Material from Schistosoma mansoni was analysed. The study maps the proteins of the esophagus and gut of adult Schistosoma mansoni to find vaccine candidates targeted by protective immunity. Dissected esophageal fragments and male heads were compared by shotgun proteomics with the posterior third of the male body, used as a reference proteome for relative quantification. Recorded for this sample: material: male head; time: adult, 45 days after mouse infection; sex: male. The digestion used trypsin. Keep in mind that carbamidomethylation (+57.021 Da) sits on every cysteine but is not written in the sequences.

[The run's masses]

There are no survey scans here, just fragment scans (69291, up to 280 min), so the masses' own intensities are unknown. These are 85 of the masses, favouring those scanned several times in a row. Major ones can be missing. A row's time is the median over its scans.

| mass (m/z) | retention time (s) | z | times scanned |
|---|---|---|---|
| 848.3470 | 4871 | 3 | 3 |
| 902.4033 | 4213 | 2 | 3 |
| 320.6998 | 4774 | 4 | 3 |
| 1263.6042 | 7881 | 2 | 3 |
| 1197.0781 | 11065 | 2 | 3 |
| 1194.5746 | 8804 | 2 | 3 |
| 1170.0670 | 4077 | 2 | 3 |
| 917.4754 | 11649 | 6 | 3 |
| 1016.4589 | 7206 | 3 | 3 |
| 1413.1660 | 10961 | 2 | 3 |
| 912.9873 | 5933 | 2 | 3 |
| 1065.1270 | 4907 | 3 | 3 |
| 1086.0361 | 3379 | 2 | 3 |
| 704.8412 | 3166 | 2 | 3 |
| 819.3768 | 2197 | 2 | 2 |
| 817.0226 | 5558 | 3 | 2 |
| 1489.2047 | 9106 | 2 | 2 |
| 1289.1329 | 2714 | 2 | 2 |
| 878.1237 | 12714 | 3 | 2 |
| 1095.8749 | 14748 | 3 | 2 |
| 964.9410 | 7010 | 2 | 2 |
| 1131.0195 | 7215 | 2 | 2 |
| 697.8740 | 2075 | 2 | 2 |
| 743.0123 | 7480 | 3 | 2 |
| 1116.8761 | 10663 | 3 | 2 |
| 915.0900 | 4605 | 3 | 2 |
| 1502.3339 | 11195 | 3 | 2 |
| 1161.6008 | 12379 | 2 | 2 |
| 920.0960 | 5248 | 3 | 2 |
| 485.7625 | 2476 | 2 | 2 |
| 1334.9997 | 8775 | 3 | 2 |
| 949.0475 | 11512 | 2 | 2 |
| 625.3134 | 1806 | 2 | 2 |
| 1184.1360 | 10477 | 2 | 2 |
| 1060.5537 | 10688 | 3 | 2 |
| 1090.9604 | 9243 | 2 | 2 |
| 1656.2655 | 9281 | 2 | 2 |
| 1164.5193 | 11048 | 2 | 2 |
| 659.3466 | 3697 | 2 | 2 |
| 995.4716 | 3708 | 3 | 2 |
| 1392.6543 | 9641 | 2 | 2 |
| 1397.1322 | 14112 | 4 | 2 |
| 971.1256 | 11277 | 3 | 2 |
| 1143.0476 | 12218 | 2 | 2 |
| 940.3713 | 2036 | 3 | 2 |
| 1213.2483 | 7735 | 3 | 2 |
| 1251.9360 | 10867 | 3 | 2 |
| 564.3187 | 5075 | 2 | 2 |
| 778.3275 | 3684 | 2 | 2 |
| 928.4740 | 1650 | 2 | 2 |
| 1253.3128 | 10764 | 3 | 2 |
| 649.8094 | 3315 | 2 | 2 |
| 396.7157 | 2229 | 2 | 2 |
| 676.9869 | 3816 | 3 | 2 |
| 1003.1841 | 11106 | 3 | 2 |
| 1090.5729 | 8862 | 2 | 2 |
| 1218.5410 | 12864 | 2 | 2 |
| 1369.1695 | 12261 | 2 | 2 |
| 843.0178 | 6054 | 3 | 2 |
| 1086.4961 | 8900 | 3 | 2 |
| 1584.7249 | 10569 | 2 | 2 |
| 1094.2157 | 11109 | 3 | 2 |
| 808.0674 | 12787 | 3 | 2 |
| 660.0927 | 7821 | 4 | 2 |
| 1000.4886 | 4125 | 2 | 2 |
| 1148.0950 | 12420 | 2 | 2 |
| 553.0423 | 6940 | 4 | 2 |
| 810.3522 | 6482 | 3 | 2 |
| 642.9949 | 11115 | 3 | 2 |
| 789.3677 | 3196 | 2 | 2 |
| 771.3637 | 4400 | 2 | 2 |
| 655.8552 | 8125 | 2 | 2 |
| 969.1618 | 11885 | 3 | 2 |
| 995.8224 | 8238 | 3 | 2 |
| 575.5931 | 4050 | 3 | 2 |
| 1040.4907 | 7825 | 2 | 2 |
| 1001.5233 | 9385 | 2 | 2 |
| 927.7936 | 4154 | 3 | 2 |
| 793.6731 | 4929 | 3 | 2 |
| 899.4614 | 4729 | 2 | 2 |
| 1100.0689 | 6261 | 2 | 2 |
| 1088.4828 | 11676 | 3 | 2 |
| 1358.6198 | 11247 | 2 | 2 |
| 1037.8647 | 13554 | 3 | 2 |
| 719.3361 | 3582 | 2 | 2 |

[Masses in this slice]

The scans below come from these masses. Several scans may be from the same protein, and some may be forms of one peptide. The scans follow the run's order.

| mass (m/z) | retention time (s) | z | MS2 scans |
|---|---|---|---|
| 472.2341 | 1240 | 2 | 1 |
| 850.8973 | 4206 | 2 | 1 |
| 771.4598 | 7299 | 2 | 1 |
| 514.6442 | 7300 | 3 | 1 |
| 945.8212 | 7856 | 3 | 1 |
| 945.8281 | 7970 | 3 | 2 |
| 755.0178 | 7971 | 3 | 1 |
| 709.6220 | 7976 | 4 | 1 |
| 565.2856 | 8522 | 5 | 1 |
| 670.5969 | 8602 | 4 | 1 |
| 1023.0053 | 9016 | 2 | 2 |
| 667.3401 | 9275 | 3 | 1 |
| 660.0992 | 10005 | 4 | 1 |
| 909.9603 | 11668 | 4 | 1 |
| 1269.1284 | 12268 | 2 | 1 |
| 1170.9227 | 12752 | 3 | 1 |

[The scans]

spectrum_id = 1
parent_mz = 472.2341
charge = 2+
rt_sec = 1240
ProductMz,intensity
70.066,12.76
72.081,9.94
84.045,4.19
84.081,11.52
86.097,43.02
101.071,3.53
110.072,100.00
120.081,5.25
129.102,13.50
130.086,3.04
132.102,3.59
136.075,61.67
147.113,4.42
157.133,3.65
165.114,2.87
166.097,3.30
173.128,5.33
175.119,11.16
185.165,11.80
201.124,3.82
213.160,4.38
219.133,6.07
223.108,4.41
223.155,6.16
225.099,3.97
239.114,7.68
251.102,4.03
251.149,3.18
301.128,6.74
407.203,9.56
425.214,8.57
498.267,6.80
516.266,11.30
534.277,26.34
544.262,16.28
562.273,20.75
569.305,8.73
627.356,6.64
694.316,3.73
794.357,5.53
Fragment ions: 132.10 [y1 +I] | 219.13 [y2 +S] | 239.11 [b2 +HT] | 425.21 [b4 +VS] | 562.27 [b5 +H] | 201.12 [y2-H2O] | 407.20 [b4-H2O] | 544.26 [b5-H2O] | 794.36 [b7-H2O] | 534.28 [a5] | 223.11 [internal YS-CO] | 225.10 [internal SH] | 251.10 [internal YS] | 301.13 [internal HY] | 72.08 [imm. V] | 86.10 [imm. L/I] | 110.07 [imm. H] | 136.08 [imm. Y]
Likeliest peptide: HTVSHYSI (very high)
Protein: Major egg antigen (A0A5K4F2D7)

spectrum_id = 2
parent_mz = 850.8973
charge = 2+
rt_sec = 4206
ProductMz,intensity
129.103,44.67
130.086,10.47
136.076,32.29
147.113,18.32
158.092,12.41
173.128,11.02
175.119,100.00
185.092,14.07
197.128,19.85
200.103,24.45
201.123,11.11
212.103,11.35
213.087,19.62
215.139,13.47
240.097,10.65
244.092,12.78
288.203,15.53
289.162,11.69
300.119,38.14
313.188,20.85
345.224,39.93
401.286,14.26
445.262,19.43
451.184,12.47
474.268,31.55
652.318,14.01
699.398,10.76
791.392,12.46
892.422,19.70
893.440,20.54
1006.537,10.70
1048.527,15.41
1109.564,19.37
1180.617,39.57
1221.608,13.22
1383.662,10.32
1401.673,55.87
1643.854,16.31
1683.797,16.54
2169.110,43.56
Fragment ions: 175.12 [y1 +R] | 445.26 [y3 +NR] | 1109.56 [y9] | 1401.67 [y11 +YE] | 185.09 [b2 +SP] | 300.12 [b3 +D] | 158.09 [y1-NH3] | 892.42 [y7-NH3] | 1383.66 [y11-H2O] | 136.08 [imm. Y]
Likeliest peptide: SPDYESITFTDNRR (high)
Protein: Major egg antigen (A0A5K4F2D7)

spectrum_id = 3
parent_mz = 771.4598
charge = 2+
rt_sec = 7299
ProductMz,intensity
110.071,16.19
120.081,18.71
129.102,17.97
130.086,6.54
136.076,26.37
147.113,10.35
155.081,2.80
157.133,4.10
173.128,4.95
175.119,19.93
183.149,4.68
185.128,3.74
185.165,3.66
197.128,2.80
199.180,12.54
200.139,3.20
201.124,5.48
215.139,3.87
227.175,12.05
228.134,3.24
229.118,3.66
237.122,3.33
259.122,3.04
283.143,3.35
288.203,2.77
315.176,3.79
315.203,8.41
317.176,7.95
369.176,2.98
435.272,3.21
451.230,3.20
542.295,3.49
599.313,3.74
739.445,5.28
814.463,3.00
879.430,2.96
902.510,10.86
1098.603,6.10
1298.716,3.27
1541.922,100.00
Fragment ions: 175.12 [y1 +R] | 288.20 [y2 +L] | 435.27 [y3 +F] | 902.51 [y8] | 227.18 [b2 +LL] | 1098.60 [y10-NH3] | 1298.72 [y12-NH3] | 199.18 [a2] | 1541.92 [precursor] | 120.08 [imm. F]
Likeliest peptide: LLTVGRPAIGEFLR (high)
Protein: Dipeptidyl peptidase 3 (G4VG40)

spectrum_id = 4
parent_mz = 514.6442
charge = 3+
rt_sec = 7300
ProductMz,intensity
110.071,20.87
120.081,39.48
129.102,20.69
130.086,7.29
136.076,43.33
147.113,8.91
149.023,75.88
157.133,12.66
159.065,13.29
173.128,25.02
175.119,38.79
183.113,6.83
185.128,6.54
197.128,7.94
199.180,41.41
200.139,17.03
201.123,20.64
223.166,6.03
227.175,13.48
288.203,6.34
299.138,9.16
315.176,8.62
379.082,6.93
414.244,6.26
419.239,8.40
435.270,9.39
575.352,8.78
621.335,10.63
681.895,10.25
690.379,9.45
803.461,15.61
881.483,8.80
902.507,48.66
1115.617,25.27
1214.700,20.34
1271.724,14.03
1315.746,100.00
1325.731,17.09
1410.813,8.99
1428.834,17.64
The same neutral mass as scan 3, at another charge and at about the same time. Recurring here: scan 3's b2, y1, y2, y3 and y8.
Fragment ions: 175.12 [y1 +R] | 288.20 [y2 +L] | 435.27 [y3 +F] | 621.34 [y5 +GE] | 902.51 [y8 +PAI] | 1214.70 [y11 +VGR] | 1315.75 [y12 +T] | 1428.83 [y13 +L] | 227.18 [b2 +LL] | 1410.81 [y13-H2O] | 199.18 [a2] | 157.13 [internal AI-CO] | 173.13 [internal TV-CO] | 183.11 [internal TV-H2O] | 185.13 [internal AI] | 201.12 [internal TV] | 414.24 [internal TVGR] | 120.08 [imm. F]
Likeliest peptide: LLTVGRPAIGEFLR (very high)
Protein: Dipeptidyl peptidase 3 (G4VG40)

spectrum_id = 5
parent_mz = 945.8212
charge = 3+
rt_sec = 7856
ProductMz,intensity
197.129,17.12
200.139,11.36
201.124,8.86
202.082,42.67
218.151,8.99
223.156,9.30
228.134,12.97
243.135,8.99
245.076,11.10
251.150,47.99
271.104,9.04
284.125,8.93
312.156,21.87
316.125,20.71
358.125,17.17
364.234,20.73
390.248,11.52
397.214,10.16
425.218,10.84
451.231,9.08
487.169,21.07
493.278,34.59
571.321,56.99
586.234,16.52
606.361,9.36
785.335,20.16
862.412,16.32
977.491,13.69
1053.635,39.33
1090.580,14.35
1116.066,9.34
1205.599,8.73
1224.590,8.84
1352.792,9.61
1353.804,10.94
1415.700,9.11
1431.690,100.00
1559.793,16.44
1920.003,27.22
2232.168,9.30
Fragment ions: 390.25 [y3 +SKR] | 977.49 [y8] | 1090.58 [y9 +L] | 1205.60 [y10 +D] | 1431.69 [y12 +PE] | 1559.79 [y13 +K] | 251.15 [b2 +LH] | 364.23 [b3 +L] | 493.28 [b4 +E] | 606.36 [b5 +I] | 2232.17 [b19] | 223.16 [a2] | 312.16 [internal PVD]
Likeliest peptide: LHLEIPVDPVYKPEDLCVNVDSKR (high)
Protein: Major egg antigen (A0A5K4F2D7)

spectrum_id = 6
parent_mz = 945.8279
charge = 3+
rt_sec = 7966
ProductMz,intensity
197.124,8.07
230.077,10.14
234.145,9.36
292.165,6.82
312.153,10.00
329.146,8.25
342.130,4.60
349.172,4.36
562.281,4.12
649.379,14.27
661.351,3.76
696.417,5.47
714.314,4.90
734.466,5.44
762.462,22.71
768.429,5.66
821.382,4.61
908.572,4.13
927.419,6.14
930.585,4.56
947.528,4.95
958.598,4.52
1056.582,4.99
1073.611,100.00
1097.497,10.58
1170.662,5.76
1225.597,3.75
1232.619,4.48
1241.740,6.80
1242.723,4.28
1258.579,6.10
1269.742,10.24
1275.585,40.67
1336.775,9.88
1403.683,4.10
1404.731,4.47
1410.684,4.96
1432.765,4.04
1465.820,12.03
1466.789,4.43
Fragment ions: 234.15 [y2 +SK] | 349.17 [y3 +D] | 562.28 [y5 +NV] | 661.35 [y6 +V] | 821.38 [y7 +C] | 1275.59 [y11] | 1403.68 [y12 +K] | 649.38 [b5] | 762.46 [b6 +I] | 1073.61 [b9 +PVD] | 1170.66 [b10 +P] | 1269.74 [b11 +V] | 1056.58 [b9-NH3] | 734.47 [a6] | 1241.74 [a11] | 292.17 [internal YK] | 312.15 [internal PVD] | 329.15 [internal NVD] | 342.13 [internal PED] | 714.31 [internal PEDLCV]
Likeliest peptide: RLHLEIPVDPVYKPEDLCVNVDSK (very high)
Protein: Major egg antigen (A0A5K4F2D7)

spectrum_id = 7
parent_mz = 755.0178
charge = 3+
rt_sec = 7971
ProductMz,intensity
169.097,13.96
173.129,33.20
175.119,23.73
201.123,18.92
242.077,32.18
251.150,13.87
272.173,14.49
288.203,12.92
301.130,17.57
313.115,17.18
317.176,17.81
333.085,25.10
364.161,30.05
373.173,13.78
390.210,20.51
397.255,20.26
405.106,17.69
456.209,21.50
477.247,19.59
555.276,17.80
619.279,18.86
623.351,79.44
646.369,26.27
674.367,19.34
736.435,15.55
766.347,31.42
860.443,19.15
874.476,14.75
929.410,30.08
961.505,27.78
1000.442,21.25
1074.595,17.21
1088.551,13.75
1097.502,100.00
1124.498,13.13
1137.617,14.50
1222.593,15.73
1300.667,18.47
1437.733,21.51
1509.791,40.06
Fragment ions: 397.26 [y3 +HIK] | 623.35 [y5 +PE] | 736.44 [y6 +L] | 1137.62 [y9 +CQL] | 1300.67 [y10 +Y] | 1437.73 [y11 +H] | 333.09 [b3 +DGC] | 364.16 [internal PEH] | 477.25 [internal LPEH]
Likeliest peptide: DGCAFFQHYCQLLPEHIK (high)
Protein: Dipeptidyl peptidase 3 (G4VG40)

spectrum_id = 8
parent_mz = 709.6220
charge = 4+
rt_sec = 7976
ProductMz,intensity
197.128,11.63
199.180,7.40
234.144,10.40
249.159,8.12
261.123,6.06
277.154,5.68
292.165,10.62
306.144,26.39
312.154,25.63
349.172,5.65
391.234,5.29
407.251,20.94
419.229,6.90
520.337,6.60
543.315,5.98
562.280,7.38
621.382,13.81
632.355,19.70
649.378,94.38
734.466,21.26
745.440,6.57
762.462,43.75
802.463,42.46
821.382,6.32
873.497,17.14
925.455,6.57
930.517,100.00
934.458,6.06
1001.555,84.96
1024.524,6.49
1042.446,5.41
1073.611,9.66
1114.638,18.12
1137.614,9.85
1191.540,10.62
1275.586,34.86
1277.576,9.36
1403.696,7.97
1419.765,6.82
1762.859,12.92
Same neutral mass as scan 6, at another charge and at about the same time. The peaks in common include that scan's b6, b9, y2, y3, y5, y7, y11 and y12.
Fragment ions: 234.14 [y2 +SK] | 349.17 [y3 +D] | 562.28 [y5 +NV] | 821.38 [y7 +CV] | 934.46 [y8 +L] | 1275.59 [y11 +PED] | 1403.70 [y12 +K] | 1762.86 [y15 +PVY] | 407.25 [b3 +RLH] | 520.34 [b4 +L] | 649.38 [b5 +E] | 762.46 [b6 +I] | 1073.61 [b9 +PVD] | 1137.61 [b19++] | 632.36 [b5-NH3] | 745.44 [b6-NH3] | 621.38 [a5] | 734.47 [a6] | 312.15 [internal PVD] | 391.23 [internal VYK]
Likeliest peptide: RLHLEIPVDPVYKPEDLCVNVDSK (very high)
Protein: Major egg antigen (A0A5K4F2D7)
Likely co-fragmented peptide: AAYLAGAGIACILR/2 at m/z 710.39, with 306.14 [b3] | 419.23 [b4] | 802.46 [y7] | 873.50 [y8] | 930.52 [y9] | 1001.56 [y10] | 1114.64 [y11]

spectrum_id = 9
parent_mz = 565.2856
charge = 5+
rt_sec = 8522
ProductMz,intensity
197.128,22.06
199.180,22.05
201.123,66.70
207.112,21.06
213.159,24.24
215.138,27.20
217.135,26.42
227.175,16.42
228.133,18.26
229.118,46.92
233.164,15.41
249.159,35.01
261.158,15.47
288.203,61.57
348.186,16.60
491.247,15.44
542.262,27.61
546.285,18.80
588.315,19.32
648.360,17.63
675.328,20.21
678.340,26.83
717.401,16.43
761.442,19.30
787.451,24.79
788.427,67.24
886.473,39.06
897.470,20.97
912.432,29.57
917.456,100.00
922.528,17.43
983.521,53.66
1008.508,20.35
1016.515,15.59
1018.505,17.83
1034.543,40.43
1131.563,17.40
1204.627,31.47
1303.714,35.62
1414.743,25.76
Fragment ions: 348.19 [y4] | 542.26 [y6 +GH] | 897.47 [y9 +ELL] | 1034.54 [y10 +H] | 1204.63 [y12 +GL] | 1303.71 [y13 +V] | 491.25 [b4] | 1016.52 [y10-H2O] | 1414.74 [y14-NH3] | 249.16 [a2]
Likeliest peptide: LYVDHAESSFELQVGLHELLGHGSGK (high)
Protein: Dipeptidyl peptidase 3 (G4VG40)

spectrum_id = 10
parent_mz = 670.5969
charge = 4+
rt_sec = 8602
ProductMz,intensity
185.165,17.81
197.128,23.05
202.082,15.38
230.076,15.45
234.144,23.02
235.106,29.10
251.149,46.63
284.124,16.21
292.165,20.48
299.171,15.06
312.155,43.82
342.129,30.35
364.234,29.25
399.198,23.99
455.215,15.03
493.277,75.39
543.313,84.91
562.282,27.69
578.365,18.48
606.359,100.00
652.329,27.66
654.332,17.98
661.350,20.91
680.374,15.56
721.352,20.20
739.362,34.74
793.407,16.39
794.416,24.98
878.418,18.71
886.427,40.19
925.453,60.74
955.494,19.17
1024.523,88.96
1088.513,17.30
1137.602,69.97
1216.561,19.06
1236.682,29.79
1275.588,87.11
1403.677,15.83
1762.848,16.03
Relative to scan 5, this peptide measures about 156.08 Da lighter. Shared peaks include scan 5's b2, b3, b4 and b5. Shifted by that mass: scan 5's y12 to 1275.59 (y11 here).
Fragment ions: 234.14 [y2 +SK] | 562.28 [y5 +NVD] | 661.35 [y6 +V] | 1275.59 [y11] | 1403.68 [y12 +K] | 1762.85 [y15 +PVY] | 251.15 [b2 +LH] | 364.23 [b3 +L] | 493.28 [b4 +E] | 606.36 [b5 +I] | 578.37 [a5] | 312.16 [internal PVD] | 342.13 [internal PED] | 455.22 [internal PEDL]
Likeliest peptide: LHLEIPVDPVYKPEDLCVNVDSK (high)
Protein: Major egg antigen (A0A5K4F2D7)
Likely co-fragmented peptide: NDPPKEAESFMAQVIVMNHPGEIK/4 at m/z 671.08, with 230.08 [b2] | 543.31 [y5] | 680.37 [y6] | 794.42 [y7] | 925.45 [y8] | 1024.52 [y9] | 1137.60 [y10] | 1236.68 [y11]

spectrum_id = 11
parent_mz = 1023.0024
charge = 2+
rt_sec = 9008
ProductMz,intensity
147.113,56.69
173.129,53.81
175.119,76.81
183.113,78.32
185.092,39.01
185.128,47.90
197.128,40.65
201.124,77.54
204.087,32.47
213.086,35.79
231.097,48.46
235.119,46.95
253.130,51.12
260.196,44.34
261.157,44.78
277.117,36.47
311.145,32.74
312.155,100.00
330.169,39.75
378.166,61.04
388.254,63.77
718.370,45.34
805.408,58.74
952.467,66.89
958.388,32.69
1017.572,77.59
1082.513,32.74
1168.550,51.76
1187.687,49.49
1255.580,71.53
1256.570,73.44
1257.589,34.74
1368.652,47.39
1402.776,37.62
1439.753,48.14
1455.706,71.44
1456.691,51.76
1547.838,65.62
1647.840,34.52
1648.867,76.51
Fragment ions: 147.11 [y1 +K] | 260.20 [y2 +L] | 388.25 [y4 +AG] | 718.37 [y7 +NSE] | 805.41 [y8 +S] | 952.47 [y9 +F] | 1168.55 [y11 +SE] | 1255.58 [y12 +S] | 1368.65 [y13 +L] | 1455.71 [y14 +S] | 201.12 [b2 +VT] | 330.17 [b3 +E] | 183.11 [b2-H2O] | 312.16 [b3-H2O] | 173.13 [a2] | 213.09 [internal TE-H2O] | 231.10 [internal TE] | 261.16 [internal FL] | 277.12 [internal EF] | 378.17 [internal TEF]
Likeliest peptide: VTEFLSLSSEFSNSEAGLK (very high)
Protein: Dipeptidyl peptidase 3 (G4VG40)

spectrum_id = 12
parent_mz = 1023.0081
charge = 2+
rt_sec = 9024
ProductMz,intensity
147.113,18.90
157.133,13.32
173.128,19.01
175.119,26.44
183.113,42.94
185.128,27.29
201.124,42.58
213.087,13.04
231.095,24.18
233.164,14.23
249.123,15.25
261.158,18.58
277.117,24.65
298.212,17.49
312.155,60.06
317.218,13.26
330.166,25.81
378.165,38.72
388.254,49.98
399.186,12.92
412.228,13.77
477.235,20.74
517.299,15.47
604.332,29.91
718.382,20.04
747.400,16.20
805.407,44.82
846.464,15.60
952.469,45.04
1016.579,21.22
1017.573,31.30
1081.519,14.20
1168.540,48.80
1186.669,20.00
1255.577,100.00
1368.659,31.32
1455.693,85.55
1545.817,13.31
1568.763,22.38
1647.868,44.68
Same precursor as scan 11 and at about the same time. Recurring here: that scan's y4, y7, y8, y9, y11, y12, y13 and y14.
Fragment ions: 147.11 [y1 +K] | 317.22 [y3 +GL] | 388.25 [y4 +A] | 517.30 [y5 +E] | 604.33 [y6 +S] | 718.38 [y7 +N] | 805.41 [y8 +S] | 952.47 [y9 +F] | 1081.52 [y10 +E] | 1168.54 [y11 +S] | 1255.58 [y12 +S] | 1368.66 [y13 +L] | 1455.69 [y14 +S] | 1568.76 [y15 +L] | 201.12 [b2 +VT] | 330.17 [b3 +E] | 477.24 [b4 +F] | 183.11 [b2-H2O] | 312.16 [b3-H2O] | 173.13 [a2] | 213.09 [internal TE-H2O] | 231.10 [internal TE] | 233.16 [internal FL-CO] | 249.12 [internal EF-CO] | 261.16 [internal FL] | 277.12 [internal EF] | 378.17 [internal TEF]
Likeliest peptide: VTEFLSLSSEFSNSEAGLK (very high)
Protein: Dipeptidyl peptidase 3 (G4VG40)
Likely co-fragmented peptide: LAIVTGSNTGIGLVTASELAR/2 at m/z 1022.07, with 175.12 [y1] | 185.13 [b2] | 298.21 [b3] | 747.40 [y7] | 846.46 [y8] | 1016.58 [y10] | 1545.82 [y16]

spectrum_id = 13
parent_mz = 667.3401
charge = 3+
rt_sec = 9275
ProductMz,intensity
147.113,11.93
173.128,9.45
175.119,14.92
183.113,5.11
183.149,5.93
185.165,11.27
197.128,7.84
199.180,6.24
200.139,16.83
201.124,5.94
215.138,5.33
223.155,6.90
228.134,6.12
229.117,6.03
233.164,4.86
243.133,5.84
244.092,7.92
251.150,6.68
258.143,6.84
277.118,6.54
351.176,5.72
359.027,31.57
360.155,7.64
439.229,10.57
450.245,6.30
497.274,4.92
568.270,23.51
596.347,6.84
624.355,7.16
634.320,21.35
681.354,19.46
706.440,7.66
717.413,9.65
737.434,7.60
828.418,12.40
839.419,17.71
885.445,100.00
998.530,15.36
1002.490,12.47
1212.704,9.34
Fragment ions: 175.12 [y1 +R] | 439.23 [y3 +TY] | 568.27 [y4 +E] | 681.35 [y5 +I] | 828.42 [y6 +F] | 885.45 [y7 +G] | 998.53 [y8 +I] | 497.27 [b5] | 596.35 [b6 +V] | 839.42 [b8 +EN] | 1002.49 [b9 +Y] | 197.13 [internal PV] | 201.12 [internal VE-CO] | 215.14 [internal IE-CO] | 229.12 [internal VE] | 243.13 [internal IE] | 244.09 [internal EN]
Likeliest peptide: DKGPVVENYIGFIETYR (very high)
Protein: Dipeptidyl peptidase 3 (G4VG40)

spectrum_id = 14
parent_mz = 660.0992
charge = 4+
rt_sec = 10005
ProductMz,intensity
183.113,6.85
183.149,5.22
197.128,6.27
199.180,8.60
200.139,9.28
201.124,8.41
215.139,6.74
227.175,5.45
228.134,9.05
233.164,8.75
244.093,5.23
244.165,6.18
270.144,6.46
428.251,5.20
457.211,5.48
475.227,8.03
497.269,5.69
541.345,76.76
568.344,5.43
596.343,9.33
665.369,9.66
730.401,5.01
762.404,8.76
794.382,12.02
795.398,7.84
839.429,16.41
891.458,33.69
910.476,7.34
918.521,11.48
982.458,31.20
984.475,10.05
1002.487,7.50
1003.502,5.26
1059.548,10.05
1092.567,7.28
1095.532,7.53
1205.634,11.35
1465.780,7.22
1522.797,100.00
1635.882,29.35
Against scan 13, this peptide measures about 637.37 Da heavier. Recurring here: that scan's b5, b6, b8 and b9. Shifted by that mass: that scan's y4 to 1205.63 (y10 here), y6 to 1465.78 (y12 here), y7 to 1522.80 (y13 here), y8 to 1635.88 (y14 here).
Fragment ions: 541.35 [y5] | 1205.63 [y10] | 1465.78 [y12 +FI] | 1522.80 [y13 +G] | 1635.88 [y14 +I] | 497.27 [b5] | 596.34 [b6 +V] | 839.43 [b8 +EN] | 1002.49 [b9 +Y] | 1059.55 [y9-NH3] | 891.46 [y15-NH3++] | 984.48 [b9-H2O] | 568.34 [a6] | 197.13 [internal PV] | 244.09 [internal EN]
Likeliest peptide: DKGPVVENYIGFIETYRDPLGVR (high)
Protein: Dipeptidyl peptidase 3 (G4VG40)

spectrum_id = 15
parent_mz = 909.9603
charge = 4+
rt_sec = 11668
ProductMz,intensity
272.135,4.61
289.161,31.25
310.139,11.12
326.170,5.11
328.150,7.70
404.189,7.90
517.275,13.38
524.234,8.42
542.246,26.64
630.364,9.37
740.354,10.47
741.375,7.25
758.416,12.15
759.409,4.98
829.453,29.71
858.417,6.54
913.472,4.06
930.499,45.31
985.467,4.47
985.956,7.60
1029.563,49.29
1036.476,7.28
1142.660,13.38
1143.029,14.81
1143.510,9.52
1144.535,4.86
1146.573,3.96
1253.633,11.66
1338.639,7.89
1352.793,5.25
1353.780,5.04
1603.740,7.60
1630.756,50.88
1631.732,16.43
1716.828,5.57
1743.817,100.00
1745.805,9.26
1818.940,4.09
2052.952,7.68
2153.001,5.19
Fragment ions: 289.16 [y2 +NR] | 404.19 [y3 +D] | 517.28 [y4 +I] | 630.36 [y5 +L] | 758.42 [y6 +Q] | 829.45 [y7 +A] | 930.50 [y8 +T] | 1029.56 [y9 +V] | 1142.66 [y10 +L] | 1352.79 [y12 +PL] | 1338.64 [b12] | 1630.76 [b14 +YE] | 1743.82 [b15 +I] | 985.47 [b17++ +PE] | 1143.03 [b20++ +TVD] | 272.14 [y2-NH3] | 741.38 [y6-NH3] | 913.47 [y8-NH3] | 1253.63 [y22-NH3++] | 2052.95 [b18-H2O] | 2153.00 [b19-NH3] | 310.14 [internal PET-H2O] | 326.17 [internal DPL] | 328.15 [internal PET] | 542.25 [internal PETVD]
Likeliest peptide: KSSSLYAEFTHSYEIPETVDPLLVTAQLIDNR (high)
Protein: Major egg antigen (A0A5K4F2D7)

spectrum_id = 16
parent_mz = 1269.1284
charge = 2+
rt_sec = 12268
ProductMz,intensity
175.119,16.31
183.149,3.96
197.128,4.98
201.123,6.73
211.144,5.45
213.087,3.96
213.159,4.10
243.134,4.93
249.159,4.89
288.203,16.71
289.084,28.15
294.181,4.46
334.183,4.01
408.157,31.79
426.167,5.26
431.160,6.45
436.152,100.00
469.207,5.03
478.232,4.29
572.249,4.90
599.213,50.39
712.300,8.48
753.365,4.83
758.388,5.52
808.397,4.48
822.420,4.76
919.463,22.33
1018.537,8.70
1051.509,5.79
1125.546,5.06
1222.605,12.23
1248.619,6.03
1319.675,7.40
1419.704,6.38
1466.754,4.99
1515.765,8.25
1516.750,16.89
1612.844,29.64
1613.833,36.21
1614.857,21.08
Fragment ions: 294.18 [y2 +FK] | 1222.61 [y10] | 1515.77 [y13 +PPV] | 758.39 [y13++] | 1612.84 [y14 +P] | 289.08 [b2 +(+42.01)-MD] | 436.15 [b3 +F] | 599.21 [b4 +Y] | 712.30 [b5 +I] | 808.40 [b13++] | 408.16 [a3] | 197.13 [internal VP] | 201.12 [internal VT] | 426.17 [internal DFY]
Likeliest peptide: (+42.01)-MDFYINVPPPVHYLDVTEAFK (high)
Protein: Dipeptidyl peptidase 3 (G4VG40)

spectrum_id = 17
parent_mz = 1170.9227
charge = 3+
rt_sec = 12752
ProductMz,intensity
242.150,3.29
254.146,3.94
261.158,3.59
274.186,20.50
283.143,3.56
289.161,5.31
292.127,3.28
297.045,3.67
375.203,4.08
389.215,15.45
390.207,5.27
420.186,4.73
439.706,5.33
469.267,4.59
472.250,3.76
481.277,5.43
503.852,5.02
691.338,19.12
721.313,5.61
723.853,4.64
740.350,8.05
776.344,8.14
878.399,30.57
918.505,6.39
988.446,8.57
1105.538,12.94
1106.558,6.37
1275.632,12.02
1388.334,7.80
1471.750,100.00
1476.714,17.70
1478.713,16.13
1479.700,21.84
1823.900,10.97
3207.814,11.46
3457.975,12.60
Fragment ions: 274.19 [y2 +VR] | 878.40 [y7] | 439.71 [y7++] | 1105.54 [y9 +NI] | 1275.63 [y11 +GI] | 1471.75 [y13 +PV] | 261.16 [b2 +FL] | 389.22 [b3 +Q] | 242.15 [internal LQ] | 481.28 [internal PVGIN]
Likeliest peptide: FLQPDFTSLDVVTFATSGIPVGINIPNYDDVR (low)
Protein: Dipeptidyl peptidase 3 (G4VG40), if the peptide is right

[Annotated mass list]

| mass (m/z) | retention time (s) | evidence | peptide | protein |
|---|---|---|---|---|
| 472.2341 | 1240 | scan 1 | HTVSHYSI | Major egg antigen (A0A5K4F2D7) |
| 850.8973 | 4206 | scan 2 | SPDYESITFTDNRR | Major egg antigen (A0A5K4F2D7) |
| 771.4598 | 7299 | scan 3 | LLTVGRPAIGEFLR | Dipeptidyl peptidase 3 (G4VG40) |
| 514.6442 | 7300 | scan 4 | LLTVGRPAIGEFLR | Dipeptidyl peptidase 3 (G4VG40) |
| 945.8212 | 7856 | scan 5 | LHLEIPVDPVYKPEDLCVNVDSKR | Major egg antigen (A0A5K4F2D7) |
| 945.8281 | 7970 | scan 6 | RLHLEIPVDPVYKPEDLCVNVDSK | Major egg antigen (A0A5K4F2D7) |
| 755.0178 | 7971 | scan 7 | DGCAFFQHYCQLLPEHIK | Dipeptidyl peptidase 3 (G4VG40) |
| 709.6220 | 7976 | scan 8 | RLHLEIPVDPVYKPEDLCVNVDSK | Major egg antigen (A0A5K4F2D7) |
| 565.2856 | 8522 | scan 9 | LYVDHAESSFELQVGLHELLGHGSGK | Dipeptidyl peptidase 3 (G4VG40) |
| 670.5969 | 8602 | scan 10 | LHLEIPVDPVYKPEDLCVNVDSK | Major egg antigen (A0A5K4F2D7) |
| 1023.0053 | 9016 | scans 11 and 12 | VTEFLSLSSEFSNSEAGLK | Dipeptidyl peptidase 3 (G4VG40) |
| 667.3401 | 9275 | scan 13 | DKGPVVENYIGFIETYR | Dipeptidyl peptidase 3 (G4VG40) |
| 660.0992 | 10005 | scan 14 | DKGPVVENYIGFIETYRDPLGVR | Dipeptidyl peptidase 3 (G4VG40) |
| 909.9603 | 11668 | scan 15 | KSSSLYAEFTHSYEIPETVDPLLVTAQLIDNR | Major egg antigen (A0A5K4F2D7) |
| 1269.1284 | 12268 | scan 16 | (+42.01)-MDFYINVPPPVHYLDVTEAFK | Dipeptidyl peptidase 3 (G4VG40) |
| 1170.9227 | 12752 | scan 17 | FLQPDFTSLDVVTFATSGIPVGINIPNYDDVR (uncertain) | Dipeptidyl peptidase 3 (G4VG40), if the peptide is right |

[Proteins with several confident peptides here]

- Scans 1, 2, 5, 6, 8, 10 and 15: 6 peptides of Major egg antigen (A0A5K4F2D7). These scans cover residues 221-234, 273-297, 315-346 and 357-364 of its 364 residues.
- Scans 3, 4, 7, 9, 11, 12, 13, 14 and 16: 7 peptides of Dipeptidyl peptidase 3 (G4VG40). These scans cover residues 1-21, 120-138, 292-314, 421-446, 606-619 and 632-649 of its 725 residues. Scan 17 may belong here too.